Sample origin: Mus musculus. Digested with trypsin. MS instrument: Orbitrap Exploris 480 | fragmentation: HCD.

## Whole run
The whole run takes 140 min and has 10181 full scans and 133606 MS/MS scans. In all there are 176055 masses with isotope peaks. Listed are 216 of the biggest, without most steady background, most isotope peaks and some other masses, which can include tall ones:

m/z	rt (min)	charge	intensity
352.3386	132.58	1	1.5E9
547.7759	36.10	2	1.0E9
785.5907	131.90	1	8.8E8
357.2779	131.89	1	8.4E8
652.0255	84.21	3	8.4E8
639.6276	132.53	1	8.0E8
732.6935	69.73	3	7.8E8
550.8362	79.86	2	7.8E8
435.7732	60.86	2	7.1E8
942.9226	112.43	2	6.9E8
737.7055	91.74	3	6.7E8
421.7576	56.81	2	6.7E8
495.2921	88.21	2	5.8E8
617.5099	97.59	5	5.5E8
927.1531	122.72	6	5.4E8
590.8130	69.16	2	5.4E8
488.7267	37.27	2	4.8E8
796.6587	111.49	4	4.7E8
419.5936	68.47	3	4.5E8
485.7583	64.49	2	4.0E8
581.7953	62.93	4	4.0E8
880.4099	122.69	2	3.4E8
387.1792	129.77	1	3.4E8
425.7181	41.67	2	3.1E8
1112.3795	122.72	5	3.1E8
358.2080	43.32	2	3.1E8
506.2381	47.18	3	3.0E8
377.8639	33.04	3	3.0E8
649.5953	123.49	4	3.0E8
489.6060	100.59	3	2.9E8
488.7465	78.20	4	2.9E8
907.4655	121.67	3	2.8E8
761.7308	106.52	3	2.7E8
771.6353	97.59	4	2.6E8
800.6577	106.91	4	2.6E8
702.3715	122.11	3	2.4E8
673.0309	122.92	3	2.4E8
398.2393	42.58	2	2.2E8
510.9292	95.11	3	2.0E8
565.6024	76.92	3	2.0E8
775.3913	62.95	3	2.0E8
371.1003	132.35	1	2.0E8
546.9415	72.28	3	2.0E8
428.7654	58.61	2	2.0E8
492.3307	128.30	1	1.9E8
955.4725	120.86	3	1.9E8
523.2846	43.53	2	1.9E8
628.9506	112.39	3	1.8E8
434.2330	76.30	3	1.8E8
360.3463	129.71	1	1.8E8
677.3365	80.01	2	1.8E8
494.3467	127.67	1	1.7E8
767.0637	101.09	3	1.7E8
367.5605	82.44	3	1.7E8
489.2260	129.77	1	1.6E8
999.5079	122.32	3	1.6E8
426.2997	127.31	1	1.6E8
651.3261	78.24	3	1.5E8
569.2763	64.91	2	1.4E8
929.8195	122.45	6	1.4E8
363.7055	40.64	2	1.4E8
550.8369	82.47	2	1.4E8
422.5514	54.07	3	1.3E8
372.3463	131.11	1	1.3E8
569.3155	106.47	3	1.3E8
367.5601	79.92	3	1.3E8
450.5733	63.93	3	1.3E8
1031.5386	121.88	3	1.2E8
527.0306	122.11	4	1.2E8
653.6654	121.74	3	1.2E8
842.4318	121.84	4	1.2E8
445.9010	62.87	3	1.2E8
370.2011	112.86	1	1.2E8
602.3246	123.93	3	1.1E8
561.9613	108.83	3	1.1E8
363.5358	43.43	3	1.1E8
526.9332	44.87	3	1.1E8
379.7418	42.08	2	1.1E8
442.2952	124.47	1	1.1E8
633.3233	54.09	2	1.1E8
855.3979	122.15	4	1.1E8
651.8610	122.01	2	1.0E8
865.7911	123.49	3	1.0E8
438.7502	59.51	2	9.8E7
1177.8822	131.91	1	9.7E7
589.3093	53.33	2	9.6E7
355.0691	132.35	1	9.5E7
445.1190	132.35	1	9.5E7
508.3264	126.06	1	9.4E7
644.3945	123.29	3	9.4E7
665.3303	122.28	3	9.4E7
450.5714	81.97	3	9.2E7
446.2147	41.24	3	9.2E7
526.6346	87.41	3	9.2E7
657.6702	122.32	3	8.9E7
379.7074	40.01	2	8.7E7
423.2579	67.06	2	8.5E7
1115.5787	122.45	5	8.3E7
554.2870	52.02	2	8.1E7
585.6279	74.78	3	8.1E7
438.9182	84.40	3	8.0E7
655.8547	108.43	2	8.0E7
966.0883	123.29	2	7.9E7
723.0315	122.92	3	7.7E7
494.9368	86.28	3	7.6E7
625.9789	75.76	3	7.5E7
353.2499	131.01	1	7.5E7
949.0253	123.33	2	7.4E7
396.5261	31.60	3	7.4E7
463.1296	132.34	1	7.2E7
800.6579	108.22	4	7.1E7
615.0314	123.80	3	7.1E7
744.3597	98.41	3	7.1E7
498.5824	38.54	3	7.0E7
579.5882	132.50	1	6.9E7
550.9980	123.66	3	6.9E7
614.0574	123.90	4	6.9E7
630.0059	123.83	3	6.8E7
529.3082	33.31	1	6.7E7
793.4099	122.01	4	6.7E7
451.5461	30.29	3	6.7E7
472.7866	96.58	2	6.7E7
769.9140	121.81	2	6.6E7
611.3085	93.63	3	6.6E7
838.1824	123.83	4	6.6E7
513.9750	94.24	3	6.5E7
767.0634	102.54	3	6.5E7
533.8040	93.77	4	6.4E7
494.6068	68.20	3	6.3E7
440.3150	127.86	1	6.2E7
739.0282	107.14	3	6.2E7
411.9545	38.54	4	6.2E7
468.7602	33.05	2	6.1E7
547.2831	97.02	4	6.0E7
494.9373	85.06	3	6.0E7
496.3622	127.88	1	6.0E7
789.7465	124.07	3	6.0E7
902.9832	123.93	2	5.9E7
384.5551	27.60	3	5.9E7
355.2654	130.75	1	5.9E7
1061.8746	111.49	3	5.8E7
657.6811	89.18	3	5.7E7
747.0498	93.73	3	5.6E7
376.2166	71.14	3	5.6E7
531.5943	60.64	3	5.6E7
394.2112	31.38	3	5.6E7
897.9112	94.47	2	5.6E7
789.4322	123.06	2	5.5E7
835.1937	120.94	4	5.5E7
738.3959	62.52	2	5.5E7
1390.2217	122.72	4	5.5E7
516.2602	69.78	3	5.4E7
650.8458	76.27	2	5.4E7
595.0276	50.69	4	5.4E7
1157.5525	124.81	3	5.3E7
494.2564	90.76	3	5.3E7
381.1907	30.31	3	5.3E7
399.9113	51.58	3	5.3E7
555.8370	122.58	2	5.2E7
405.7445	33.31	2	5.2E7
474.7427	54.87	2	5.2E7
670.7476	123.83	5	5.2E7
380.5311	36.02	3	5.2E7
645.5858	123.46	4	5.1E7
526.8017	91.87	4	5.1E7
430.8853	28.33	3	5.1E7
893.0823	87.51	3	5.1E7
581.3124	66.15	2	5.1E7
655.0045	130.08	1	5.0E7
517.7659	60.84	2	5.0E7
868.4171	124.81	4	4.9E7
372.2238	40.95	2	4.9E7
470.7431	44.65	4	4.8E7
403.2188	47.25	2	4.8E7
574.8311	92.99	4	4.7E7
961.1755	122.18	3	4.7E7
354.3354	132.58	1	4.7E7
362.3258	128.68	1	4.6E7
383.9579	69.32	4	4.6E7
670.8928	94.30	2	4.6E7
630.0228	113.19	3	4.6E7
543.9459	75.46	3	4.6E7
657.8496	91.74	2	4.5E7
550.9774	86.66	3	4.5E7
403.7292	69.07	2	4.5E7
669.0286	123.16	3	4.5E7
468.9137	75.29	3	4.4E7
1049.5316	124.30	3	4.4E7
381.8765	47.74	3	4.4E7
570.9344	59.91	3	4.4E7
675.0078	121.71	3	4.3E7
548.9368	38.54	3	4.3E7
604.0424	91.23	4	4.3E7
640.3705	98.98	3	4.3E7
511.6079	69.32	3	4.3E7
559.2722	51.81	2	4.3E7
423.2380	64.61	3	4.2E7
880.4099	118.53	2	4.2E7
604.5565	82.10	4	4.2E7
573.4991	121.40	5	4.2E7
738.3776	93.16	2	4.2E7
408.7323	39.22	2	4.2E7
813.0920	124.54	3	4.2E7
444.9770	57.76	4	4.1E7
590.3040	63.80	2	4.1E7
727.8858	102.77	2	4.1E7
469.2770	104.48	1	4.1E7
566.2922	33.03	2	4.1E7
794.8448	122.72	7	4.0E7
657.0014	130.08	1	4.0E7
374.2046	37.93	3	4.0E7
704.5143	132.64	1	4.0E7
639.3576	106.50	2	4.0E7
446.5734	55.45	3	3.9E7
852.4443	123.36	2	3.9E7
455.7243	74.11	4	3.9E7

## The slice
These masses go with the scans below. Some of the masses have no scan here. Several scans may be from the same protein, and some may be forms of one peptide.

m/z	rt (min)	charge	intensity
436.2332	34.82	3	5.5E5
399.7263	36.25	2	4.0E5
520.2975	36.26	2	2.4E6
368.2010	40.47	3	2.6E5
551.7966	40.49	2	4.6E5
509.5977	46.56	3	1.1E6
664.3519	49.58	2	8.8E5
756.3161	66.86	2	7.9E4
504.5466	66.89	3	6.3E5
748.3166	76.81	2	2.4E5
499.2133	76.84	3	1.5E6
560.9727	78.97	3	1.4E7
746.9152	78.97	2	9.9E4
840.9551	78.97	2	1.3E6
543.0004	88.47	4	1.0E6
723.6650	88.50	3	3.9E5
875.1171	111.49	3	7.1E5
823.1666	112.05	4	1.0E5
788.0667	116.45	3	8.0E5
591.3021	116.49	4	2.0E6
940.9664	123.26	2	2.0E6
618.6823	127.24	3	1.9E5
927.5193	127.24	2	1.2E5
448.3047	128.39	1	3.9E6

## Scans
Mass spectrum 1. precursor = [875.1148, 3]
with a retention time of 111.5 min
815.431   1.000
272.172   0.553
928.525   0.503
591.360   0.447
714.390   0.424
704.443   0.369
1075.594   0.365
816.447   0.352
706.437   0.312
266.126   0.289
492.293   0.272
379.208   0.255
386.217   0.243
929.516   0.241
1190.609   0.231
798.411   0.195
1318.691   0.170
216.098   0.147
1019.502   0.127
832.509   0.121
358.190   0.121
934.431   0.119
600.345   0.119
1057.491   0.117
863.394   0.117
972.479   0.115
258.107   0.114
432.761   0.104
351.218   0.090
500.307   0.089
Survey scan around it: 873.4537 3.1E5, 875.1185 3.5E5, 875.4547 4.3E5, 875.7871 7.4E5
Fragment ions:
mz,ion
272.17,y2
386.22,y3
600.35,y5
714.39,y6
815.43,y7
928.53,y8
1075.59,y9
1190.61,y10
1318.69,y11
266.13,b3
379.21,b4
492.29,b5
591.36,b6
704.44,b7
832.51,b8
798.41,y7-NH3
216.10,internal QS
258.11,internal QE
Interpretation: GAHLLVIQSQEEQDFITNTLNPR
How sure: 90%
From: C-type lectin domain family 4, member a1 (Clec4a1, Q80UI7)

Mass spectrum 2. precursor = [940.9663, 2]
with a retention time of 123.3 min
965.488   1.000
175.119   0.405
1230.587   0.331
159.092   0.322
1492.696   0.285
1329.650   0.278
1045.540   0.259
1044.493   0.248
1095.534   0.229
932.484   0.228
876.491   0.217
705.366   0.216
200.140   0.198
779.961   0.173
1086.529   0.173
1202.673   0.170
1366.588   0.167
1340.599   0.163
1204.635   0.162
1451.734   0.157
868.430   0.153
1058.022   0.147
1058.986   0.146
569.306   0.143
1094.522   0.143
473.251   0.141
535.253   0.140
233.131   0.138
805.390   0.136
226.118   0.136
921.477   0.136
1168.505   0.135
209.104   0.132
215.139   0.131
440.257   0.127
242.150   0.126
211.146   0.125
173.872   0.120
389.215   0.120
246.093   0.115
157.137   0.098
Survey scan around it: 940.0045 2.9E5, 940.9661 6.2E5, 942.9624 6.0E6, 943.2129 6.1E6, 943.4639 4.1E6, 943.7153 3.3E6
Fragment ions:
mz,ion
175.12,y1
1044.49,y8
1230.59,y10
1329.65,y11
1492.70,y12
389.22,b3
868.43,y14-NH3^2
535.25,b4-NH3
Interpretation: QFIYVSVMEYFPTTR
How sure: 90%
From: 5'-3' exonuclease PLD4 (Pld4, Q8BG07)

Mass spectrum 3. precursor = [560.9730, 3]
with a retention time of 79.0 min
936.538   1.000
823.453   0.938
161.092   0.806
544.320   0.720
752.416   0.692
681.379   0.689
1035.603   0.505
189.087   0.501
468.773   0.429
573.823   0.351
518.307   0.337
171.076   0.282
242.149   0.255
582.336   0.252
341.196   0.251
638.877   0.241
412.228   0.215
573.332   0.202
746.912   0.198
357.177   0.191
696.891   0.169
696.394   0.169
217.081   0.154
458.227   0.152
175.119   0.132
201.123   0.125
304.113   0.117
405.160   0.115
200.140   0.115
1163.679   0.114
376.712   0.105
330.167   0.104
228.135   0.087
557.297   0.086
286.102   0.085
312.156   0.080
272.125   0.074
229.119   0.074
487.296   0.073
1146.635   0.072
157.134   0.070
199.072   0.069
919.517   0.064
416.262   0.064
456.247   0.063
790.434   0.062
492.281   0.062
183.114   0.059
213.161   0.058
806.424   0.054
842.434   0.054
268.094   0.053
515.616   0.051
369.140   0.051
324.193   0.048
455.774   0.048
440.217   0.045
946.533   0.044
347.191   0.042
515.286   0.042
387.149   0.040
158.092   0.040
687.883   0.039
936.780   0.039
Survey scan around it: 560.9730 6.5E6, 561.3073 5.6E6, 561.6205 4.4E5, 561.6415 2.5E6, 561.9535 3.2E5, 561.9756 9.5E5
Fragment ions:
mz,ion
175.12,y1
416.26,y3
487.30,y4
544.32,y5
681.38,y6
341.20,y6^2
752.42,y7
376.71,y7^2
823.45,y8
412.23,y8^2
936.54,y9
468.77,y9^2
1035.60,y10
518.31,y10^2
582.34,y11^2
638.88,y12^2
696.39,y13^2
746.91,y14^2
790.43,y15^2
189.09,b2
405.16,b4
158.09,y1-NH3
806.42,y8-NH3
919.52,y9-NH3
1146.64,y11-NH3
573.82,y11-NH3^2
687.88,y13-NH3^2
171.08,b2-H2O
272.13,b3-H2O
387.15,b4-H2O
161.09,a2
199.07,internal TD-H2O
200.14,internal QV-CO
201.12,internal DL-CO
213.16,internal VL
217.08,internal TD
228.14,internal QV
229.12,internal DL
242.15,internal LQ
286.10,internal STD-H2O
304.11,internal STD
312.16,internal TDL-H2O
330.17,internal TDL
357.18,internal DLQ
456.25,internal DLQV
458.23,internal TDLQ
696.89,y13^2 iso1
Interpretation: TSTDLQVLAAHGAQIR
How sure: 99%
From: 5'-3' exonuclease PLD4 (Pld4, Q8BG07)

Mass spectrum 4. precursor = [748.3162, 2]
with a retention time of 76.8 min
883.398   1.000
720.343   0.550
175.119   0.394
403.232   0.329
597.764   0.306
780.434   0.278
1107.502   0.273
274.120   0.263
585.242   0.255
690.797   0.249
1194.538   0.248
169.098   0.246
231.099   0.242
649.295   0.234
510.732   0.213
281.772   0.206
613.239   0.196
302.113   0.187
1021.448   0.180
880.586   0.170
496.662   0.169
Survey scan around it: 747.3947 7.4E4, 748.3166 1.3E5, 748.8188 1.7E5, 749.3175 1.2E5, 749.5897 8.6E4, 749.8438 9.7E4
Fragment ions:
mz,ion
175.12,y1
403.23,y3
649.30,y5
720.34,y6
883.40,y7
510.73,y8^2
1107.50,y9
1194.54,y10
597.76,y10^2
690.80,y11^2
302.11,b2
613.24,b5
274.12,a2
585.24,a5
Interpretation: DWSSHYAMDLDR
How sure: 99%
From: 5'-3' exonuclease PLD4 (Pld4, Q8BG07)

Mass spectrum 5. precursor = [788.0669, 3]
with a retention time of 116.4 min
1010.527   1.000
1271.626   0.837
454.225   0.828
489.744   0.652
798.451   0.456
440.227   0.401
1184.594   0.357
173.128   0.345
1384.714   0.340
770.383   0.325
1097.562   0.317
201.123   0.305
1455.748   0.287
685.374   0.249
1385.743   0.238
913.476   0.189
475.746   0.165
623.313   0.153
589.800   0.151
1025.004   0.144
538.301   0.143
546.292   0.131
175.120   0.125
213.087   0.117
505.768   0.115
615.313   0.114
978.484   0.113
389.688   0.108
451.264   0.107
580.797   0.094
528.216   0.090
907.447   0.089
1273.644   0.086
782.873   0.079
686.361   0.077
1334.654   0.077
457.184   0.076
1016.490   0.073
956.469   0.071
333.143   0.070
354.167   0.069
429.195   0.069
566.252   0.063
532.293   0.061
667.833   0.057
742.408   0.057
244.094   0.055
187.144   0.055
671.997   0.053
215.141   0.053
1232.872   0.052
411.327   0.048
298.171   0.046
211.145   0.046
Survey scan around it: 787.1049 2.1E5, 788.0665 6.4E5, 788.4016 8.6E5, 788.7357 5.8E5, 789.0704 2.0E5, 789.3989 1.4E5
Fragment ions:
mz,ion
175.12,y1
538.30,y4
685.37,y5
798.45,y6
913.48,y7
1010.53,y8
505.77,y8^2
1097.56,y9
1184.59,y10
1271.63,y11
1384.71,y12
1455.75,y13
1025.00,y18^2
201.12,b2
451.26,b4
623.31,b6
770.38,b7
907.45,b8
454.23,b8^2
978.48,b9
489.74,b9^2
546.29,b10^2
589.80,b11^2
782.87,b15^2
956.47,b18^2
1016.49,y18-NH3^2
580.80,b11-H2O^2
1334.65,b13-H2O
667.83,b13-H2O^2
173.13,a2
213.09,internal PD
457.18,internal HGDF
Interpretation: SLLHGDFHALSSSPDLFSYIR
How sure: 99%
From: Amino acid transporter heavy chain SLC3A2 (Slc3a2, P10852)

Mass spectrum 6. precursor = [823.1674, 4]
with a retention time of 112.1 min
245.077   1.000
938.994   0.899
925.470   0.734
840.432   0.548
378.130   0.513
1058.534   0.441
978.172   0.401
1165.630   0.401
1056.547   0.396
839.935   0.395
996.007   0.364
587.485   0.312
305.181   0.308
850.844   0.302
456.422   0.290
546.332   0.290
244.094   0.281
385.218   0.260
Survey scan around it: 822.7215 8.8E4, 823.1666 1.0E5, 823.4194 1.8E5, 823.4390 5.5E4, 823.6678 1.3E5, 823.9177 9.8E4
Fragment ions:
mz,ion
305.18,y3
546.33,y5
839.94,y15^2
938.99,y17^2
996.01,y18^2
978.17,y26^3
245.08,b2
244.09,internal NE
840.43,y15^2 iso1
Interpretation: DEINETDLKQINPTLGSQEDFKDLLQSAK
How sure: 90%
From: Amino acid transporter heavy chain SLC3A2 (Slc3a2, P10852)

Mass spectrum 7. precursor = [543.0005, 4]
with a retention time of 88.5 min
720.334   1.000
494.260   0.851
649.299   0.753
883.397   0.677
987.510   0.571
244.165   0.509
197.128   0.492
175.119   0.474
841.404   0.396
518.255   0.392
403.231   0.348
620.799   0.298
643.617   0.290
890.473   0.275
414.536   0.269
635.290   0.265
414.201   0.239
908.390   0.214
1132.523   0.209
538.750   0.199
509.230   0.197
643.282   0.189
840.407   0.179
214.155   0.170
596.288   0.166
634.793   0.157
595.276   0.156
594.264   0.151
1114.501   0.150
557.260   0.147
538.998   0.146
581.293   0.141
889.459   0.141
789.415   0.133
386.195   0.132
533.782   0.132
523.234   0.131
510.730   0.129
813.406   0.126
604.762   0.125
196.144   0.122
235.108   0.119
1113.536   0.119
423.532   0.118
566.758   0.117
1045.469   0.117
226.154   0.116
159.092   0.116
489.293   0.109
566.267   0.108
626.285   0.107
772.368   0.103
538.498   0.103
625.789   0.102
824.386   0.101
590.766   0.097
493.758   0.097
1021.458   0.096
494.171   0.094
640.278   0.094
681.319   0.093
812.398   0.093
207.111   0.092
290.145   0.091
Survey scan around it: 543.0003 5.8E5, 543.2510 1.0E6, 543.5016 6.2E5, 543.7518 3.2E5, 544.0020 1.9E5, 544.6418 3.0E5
Compared with scan 4, this peptide measures about 673.36 Da heavier. Shared peaks include that scan's y1, y3, y5, y6, y7 and y8^2.
Fragment ions:
mz,ion
175.12,y1
290.15,y2
403.23,y3
649.30,y5
720.33,y6
883.40,y7
510.73,y8^2
594.26,y14^3
643.28,y15^3
518.26,b4
772.37,b6-NH3
386.20,b6-H2O^2
1045.47,b8-NH3
523.23,b8-NH3^2
1132.52,b9-NH3
566.27,b9-H2O^2
566.76,b9-NH3^2
634.79,b10-H2O^2
635.29,b10-NH3^2
214.16,a2
538.50,p-H2O^4
538.75,p-NH3^4
207.11,internal YA-CO
235.11,internal YA
159.09,W immonium
539.00,p-NH3^4 iso1
643.62,y15^3 iso1
Interpretation: QLFERDWSSHYAMDLDR
How sure: 99%
From: 5'-3' exonuclease PLD4 (Pld4, Q8BG07)

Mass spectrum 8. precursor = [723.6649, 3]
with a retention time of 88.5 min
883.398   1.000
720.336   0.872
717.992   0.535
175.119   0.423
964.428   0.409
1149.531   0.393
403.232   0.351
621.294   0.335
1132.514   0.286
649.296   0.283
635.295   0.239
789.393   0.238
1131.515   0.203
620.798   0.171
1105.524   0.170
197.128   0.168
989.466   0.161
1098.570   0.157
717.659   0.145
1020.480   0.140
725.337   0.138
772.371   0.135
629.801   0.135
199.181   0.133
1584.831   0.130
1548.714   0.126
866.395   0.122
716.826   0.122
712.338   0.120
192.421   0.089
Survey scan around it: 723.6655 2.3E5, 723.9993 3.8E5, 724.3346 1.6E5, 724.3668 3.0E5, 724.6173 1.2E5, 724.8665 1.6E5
Same neutral mass as scan 7, at another charge and at about the same time. Recurring here: scan 7's y1, y3, y5, y6 and y7.
Fragment ions:
mz,ion
175.12,y1
403.23,y3
649.30,y5
720.34,y6
883.40,y7
964.43,y15^2
789.39,b6
1149.53,b9
725.34,b11^2
772.37,b6-NH3
1131.52,b9-H2O
1132.51,b9-NH3
635.30,b10-NH3^2
716.83,b11-NH3^2
717.66,p-H2O^3
717.99,p-NH3^3
Interpretation: QLFERDWSSHYAMDLDR
How sure: 99%
From: 5'-3' exonuclease PLD4 (Pld4, Q8BG07)

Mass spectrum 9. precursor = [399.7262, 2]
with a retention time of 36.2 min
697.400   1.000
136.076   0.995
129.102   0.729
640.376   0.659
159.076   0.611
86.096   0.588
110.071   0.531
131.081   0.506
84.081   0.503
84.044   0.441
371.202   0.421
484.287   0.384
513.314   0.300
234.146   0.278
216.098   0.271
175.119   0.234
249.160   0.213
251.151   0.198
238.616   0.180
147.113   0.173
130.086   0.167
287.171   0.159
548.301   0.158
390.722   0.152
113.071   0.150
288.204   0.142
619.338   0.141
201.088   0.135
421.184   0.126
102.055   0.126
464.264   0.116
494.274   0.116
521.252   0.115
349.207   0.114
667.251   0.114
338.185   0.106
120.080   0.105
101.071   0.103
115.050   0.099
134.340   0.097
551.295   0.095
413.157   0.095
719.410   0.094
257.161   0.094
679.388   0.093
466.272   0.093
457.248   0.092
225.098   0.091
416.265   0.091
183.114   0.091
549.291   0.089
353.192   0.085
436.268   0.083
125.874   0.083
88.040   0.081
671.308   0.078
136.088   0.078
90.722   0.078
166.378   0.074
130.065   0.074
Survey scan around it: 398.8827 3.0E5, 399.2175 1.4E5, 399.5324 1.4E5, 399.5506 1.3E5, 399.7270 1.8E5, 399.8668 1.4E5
Fragment ions:
mz,ion
147.11,y1
234.15,y2
371.20,y3
484.29,y4
640.38,y6
697.40,y7
349.21,y7^2
159.08,b2
216.10,b3
129.10,y1-H2O
130.09,y1-NH3
353.19,y3-H2O
466.27,y4-H2O
679.39,y7-H2O
131.08,a2
390.72,p-H2O^2
115.05,internal GG
225.10,internal HS
251.15,internal LH
338.19,internal LHS
84.08,K-NH3 immonium
86.10,L/I immonium
110.07,H immonium
Interpretation: TGGVLHSK
How sure: 99%
From: 5'-3' exonuclease PLD4 (Pld4, Q8BG07)

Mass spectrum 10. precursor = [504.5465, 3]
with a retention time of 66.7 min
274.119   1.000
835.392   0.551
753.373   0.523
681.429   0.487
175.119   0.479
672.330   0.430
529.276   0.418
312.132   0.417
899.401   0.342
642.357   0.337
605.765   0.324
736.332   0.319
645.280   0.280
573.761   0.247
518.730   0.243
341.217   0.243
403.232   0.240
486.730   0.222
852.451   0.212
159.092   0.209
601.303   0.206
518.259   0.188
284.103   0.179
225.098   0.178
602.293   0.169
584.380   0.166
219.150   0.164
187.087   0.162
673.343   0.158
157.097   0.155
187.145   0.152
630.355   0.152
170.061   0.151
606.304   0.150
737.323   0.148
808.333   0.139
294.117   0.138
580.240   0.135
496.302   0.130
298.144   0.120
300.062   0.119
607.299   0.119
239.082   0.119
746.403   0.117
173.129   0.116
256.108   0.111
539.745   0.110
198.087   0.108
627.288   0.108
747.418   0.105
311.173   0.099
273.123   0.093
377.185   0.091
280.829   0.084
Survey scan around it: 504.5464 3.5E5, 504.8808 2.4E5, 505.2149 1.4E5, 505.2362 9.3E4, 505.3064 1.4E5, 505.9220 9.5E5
Compared with scan 4, this peptide measures about 16.00 Da heavier. The peaks in common include that scan's y1 and y3. Shifted by that mass, divided by the ion's charge: scan 4's y6 to 736.33, y7 to 899.40, y8^2 to 518.73, y10^2 to 605.77.
Fragment ions:
mz,ion
175.12,y1
403.23,y3
518.26,y4
736.33,y6
899.40,y7
518.73,y8^2
605.77,y10^2
273.12,y2-NH3
672.33,y6-CH4SO
835.39,y7-CH4SO
486.73,y8-CH4SO^2
573.76,y10-CH4SO^2
284.10,b2-H2O
274.12,a2
312.13,internal SSH
159.09,W immonium
Interpretation: DWSSHYAM[+15.9949]DLDR
How sure: 99%
From: 5'-3' exonuclease PLD4 (Pld4, Q8BG07)

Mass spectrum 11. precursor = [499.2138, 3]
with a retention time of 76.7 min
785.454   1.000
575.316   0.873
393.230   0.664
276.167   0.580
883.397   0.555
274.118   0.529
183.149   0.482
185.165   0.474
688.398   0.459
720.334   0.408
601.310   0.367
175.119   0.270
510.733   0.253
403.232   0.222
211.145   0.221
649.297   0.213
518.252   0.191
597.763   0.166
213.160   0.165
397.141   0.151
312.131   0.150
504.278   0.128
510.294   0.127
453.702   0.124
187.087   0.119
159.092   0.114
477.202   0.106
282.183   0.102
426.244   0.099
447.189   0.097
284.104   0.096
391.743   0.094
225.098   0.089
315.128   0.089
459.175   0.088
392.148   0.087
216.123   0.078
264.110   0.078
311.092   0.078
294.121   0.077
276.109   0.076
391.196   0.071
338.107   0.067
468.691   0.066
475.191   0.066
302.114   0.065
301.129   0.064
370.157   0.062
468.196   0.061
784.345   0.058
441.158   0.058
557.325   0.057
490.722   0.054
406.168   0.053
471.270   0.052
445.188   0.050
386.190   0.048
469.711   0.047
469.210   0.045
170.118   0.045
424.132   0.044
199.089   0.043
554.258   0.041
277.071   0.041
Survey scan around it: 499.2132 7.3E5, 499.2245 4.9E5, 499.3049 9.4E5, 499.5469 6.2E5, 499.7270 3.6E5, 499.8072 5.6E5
Same neutral mass as scan 4, in a different charge state and at about the same time. Recurring here: scan 4's b2, y1, y3, y5, y6, y7, y8^2 and y10^2.
Fragment ions:
mz,ion
175.12,y1
403.23,y3
518.25,y4
649.30,y5
720.33,y6
883.40,y7
510.73,y8^2
597.76,y10^2
302.11,b2
284.10,b2-H2O
274.12,a2
294.12,internal SSH-H2O
312.13,internal SSH
475.19,internal SSHY
159.09,W immonium
Interpretation: DWSSHYAMDLDR
How sure: 99%
From: 5'-3' exonuclease PLD4 (Pld4, Q8BG07)

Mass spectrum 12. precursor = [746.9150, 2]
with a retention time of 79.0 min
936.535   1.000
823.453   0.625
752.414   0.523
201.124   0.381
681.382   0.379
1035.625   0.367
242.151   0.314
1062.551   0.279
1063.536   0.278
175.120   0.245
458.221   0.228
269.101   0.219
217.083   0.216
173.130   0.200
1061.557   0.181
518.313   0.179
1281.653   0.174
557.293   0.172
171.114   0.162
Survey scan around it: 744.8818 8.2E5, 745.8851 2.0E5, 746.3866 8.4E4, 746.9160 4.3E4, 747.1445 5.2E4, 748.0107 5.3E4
Compared with scan 3, the neutral mass is about 188.08 Da lighter. The two peak together, so the shorter may have broken off the longer in the ion source. Recurring here: that scan's y1, y6, y7, y8, y9, y10 and y10^2. Moved by the same mass: that scan's b4 to 217.08 (b2 here).
Fragment ions:
mz,ion
175.12,y1
681.38,y6
752.41,y7
823.45,y8
936.54,y9
1035.63,y10
518.31,y10^2
217.08,b2
458.22,b4
557.29,b5
242.15,internal LQ
Interpretation: TDLQVLAAHGAQIR
How sure: 99%
From: 5'-3' exonuclease PLD4 (Pld4, Q8BG07)

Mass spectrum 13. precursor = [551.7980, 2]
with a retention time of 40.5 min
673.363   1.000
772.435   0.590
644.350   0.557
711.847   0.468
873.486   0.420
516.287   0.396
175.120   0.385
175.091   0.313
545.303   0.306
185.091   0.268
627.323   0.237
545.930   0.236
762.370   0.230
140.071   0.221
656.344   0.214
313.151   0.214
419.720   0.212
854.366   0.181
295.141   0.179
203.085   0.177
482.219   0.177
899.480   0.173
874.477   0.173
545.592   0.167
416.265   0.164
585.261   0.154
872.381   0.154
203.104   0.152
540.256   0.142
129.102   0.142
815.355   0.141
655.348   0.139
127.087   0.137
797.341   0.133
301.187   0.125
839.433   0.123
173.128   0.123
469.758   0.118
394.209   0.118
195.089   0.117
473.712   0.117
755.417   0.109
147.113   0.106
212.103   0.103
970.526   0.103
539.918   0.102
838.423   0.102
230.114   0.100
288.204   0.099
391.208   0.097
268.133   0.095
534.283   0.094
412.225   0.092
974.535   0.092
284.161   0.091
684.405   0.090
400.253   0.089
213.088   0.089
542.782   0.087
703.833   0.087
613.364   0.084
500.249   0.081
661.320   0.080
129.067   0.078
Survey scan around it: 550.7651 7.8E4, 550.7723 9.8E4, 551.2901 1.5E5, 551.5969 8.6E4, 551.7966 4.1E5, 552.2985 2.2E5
Fragment ions:
mz,ion
175.12,y1
288.20,y2
416.27,y3
545.30,y4
673.36,y5
772.44,y6
873.49,y7
974.54,y8
129.07,b2
230.11,b3
655.35,y5-H2O
656.34,y5-NH3
755.42,y6-NH3
212.10,b3-H2O
313.15,b4-H2O
412.23,b5-H2O
Interpretation: GATTVQEQLR
How sure: 99%
From: 5'-3' exonuclease PLD4 (Pld4, Q8BG07)

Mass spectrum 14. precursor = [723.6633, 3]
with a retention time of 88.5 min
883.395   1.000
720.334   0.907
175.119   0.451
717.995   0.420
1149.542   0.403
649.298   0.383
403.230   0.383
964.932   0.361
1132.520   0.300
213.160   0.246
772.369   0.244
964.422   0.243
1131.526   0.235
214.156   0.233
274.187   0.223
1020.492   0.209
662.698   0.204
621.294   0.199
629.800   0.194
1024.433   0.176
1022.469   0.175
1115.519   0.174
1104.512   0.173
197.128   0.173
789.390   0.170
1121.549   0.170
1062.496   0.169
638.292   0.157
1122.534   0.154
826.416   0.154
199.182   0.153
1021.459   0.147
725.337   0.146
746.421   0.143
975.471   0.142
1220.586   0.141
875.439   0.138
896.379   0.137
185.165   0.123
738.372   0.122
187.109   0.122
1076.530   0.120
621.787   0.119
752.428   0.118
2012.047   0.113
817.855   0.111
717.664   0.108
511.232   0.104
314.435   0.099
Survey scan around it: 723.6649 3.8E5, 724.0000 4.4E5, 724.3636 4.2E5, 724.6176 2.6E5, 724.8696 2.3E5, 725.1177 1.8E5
The same precursor as scan 8 and at about the same time. Shared peaks include scan 8's b9, b11^2, y1, y3, y5, y6, y7 and y15^2.
Fragment ions:
mz,ion
175.12,y1
403.23,y3
649.30,y5
720.33,y6
883.40,y7
964.42,y15^2
789.39,b6
975.47,b7
1062.50,b8
1149.54,b9
725.34,b11^2
772.37,b6-NH3
1131.53,b9-H2O
1132.52,b9-NH3
817.86,b13-NH3^2
214.16,a2
717.66,p-H2O^3
718.00,p-NH3^3
964.93,y15^2 iso1
Interpretation: QLFERDWSSHYAMDLDR
How sure: 99%
From: 5'-3' exonuclease PLD4 (Pld4, Q8BG07)

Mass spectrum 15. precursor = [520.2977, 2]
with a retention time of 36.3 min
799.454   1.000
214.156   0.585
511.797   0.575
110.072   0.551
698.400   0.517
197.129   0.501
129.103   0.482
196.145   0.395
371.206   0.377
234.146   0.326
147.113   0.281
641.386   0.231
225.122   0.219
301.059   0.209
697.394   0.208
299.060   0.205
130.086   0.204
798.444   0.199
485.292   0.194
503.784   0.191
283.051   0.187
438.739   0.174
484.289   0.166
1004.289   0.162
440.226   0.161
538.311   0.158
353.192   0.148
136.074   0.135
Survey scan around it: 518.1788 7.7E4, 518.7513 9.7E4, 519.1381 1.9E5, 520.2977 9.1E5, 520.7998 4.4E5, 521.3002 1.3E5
Against scan 9, this peptide measures about 241.14 Da heavier. The two peak together, so the shorter may have broken off the longer in the ion source. Recurring here: scan 9's y1, y2, y3, y4 and y7.
Fragment ions:
mz,ion
147.11,y1
234.15,y2
371.21,y3
484.29,y4
697.39,y7
798.44,y8
129.10,y1-H2O
130.09,y1-NH3
353.19,y3-H2O
225.12,b2-NH3
438.74,b9-NH3^2
214.16,a2
110.07,H immonium
Interpretation: QLTGGVLHSK
How sure: 99%
From: 5'-3' exonuclease PLD4 (Pld4, Q8BG07)

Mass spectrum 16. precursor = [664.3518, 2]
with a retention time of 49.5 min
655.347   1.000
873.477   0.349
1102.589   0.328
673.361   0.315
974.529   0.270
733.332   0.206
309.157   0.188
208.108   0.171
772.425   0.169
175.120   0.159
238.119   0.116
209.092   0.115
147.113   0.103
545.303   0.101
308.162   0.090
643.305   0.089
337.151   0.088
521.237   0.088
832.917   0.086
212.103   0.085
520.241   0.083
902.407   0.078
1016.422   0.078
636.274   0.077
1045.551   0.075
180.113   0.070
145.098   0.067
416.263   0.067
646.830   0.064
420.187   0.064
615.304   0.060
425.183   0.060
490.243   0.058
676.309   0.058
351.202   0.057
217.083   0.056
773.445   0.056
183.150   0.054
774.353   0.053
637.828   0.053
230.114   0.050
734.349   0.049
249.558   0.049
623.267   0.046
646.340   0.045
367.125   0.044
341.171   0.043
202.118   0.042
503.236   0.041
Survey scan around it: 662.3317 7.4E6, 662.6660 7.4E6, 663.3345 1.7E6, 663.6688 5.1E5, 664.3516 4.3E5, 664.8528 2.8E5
Compared with scan 13, the neutral mass is about 225.11 Da heavier. Recurring here: scan 13's y1, y3, y4, y5, y6, y7 and y8.
Fragment ions:
mz,ion
175.12,y1
416.26,y3
545.30,y4
673.36,y5
772.43,y6
873.48,y7
974.53,y8
1045.55,y9
1102.59,y10
655.35,b7
208.11,b2-H2O
209.09,b2-NH3
337.15,b4-NH3
212.10,internal GAT-H2O
230.11,internal GAT
Interpretation: QPGATTVQEQLR
How sure: 99%
From: 5'-3' exonuclease PLD4 (Pld4, Q8BG07)

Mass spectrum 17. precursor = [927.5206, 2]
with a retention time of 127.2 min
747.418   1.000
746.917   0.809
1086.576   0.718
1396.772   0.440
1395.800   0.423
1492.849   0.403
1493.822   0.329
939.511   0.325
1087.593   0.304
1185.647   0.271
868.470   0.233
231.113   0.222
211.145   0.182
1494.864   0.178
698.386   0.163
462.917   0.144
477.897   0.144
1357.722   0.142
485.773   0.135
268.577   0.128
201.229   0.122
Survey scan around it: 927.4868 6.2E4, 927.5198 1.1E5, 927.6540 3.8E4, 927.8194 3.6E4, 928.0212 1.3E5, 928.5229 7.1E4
Fragment ions:
mz,ion
868.47,y7
939.51,y8
1086.58,y9
1185.65,y10
1395.80,y12
698.39,y12^2
1492.85,y13
746.92,y13^2
231.11,b2-H2O
211.15,internal LP
747.42,y13^2 iso1
Interpretation: FTLPPLVFAAYQLAFR
How sure: 90%
From: Vacuolar protein sorting-associated protein 35 (Vps35, Q9EQH3)

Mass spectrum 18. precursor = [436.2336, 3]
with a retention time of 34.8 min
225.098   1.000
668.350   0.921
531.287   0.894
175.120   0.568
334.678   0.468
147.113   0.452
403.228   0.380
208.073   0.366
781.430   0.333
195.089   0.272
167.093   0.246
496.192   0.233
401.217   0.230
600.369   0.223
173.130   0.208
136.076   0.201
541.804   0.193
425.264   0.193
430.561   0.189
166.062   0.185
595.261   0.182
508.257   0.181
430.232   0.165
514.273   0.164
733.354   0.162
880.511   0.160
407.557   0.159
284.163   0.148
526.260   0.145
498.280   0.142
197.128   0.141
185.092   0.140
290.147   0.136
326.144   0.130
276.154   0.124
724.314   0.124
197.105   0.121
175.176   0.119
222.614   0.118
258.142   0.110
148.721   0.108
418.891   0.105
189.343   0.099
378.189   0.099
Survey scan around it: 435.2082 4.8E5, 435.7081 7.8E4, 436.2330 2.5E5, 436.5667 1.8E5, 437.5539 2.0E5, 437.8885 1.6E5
Fragment ions:
mz,ion
175.12,y1
290.15,y2
403.23,y3
531.29,y4
668.35,y5
334.68,y5^2
781.43,y6
880.51,y7
541.80,y9^2
225.10,b2
326.14,b3
526.26,b5
508.26,b5-H2O
197.11,a2
430.23,p-H2O^3
430.56,p-NH3^3
Interpretation: SHTTVIHQLDR
How sure: 99%
From: LETM1 domain-containing protein 1 (Letmd1, Q924L1)

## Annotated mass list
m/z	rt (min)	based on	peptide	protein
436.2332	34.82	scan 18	SHTTVIHQLDR	Letmd1
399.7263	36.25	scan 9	TGGVLHSK	Pld4
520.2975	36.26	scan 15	QLTGGVLHSK	Pld4
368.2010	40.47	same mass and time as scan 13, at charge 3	GATTVQEQLR	Pld4
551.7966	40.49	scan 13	GATTVQEQLR	Pld4
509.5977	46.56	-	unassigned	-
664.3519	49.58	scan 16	QPGATTVQEQLR	Pld4
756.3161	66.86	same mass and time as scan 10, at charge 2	DWSSHYAM[+15.9949]DLDR	Pld4
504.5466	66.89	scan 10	DWSSHYAM[+15.9949]DLDR	Pld4
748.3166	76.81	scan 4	DWSSHYAMDLDR	Pld4
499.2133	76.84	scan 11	DWSSHYAMDLDR	Pld4
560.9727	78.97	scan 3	TSTDLQVLAAHGAQIR	Pld4
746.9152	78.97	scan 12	TDLQVLAAHGAQIR	Pld4
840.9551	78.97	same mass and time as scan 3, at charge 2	TSTDLQVLAAHGAQIR	Pld4
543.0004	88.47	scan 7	QLFERDWSSHYAMDLDR	Pld4
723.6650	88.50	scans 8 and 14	QLFERDWSSHYAMDLDR	Pld4
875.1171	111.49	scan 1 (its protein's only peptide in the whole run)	GAHLLVIQSQEEQDFITNTLNPR	Clec4a1 (rests on one peptide)
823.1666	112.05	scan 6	DEINETDLKQINPTLGSQEDFKDLLQSAK	Slc3a2
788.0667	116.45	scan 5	SLLHGDFHALSSSPDLFSYIR	Slc3a2
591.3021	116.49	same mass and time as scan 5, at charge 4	SLLHGDFHALSSSPDLFSYIR	Slc3a2
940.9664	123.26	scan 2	QFIYVSVMEYFPTTR	Pld4
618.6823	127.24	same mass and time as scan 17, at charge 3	FTLPPLVFAAYQLAFR	Vps35
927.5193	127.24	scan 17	FTLPPLVFAAYQLAFR	Vps35
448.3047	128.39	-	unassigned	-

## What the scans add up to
- Scans 2, 3, 4, 7, 8, 9, 10, 11, 12, 13, 14, 15 and 16: 9 peptides of 5'-3' exonuclease PLD4 (Pld4, Q8BG07). These scans cover residues 184-199, 205-214, 331-345 and 466-494 of its 503 residues.
- Scans 5 and 6: 2 peptides of Amino acid transporter heavy chain SLC3A2 (Slc3a2, P10852). These scans cover residues 163-191 and 428-448 of its 526 residues.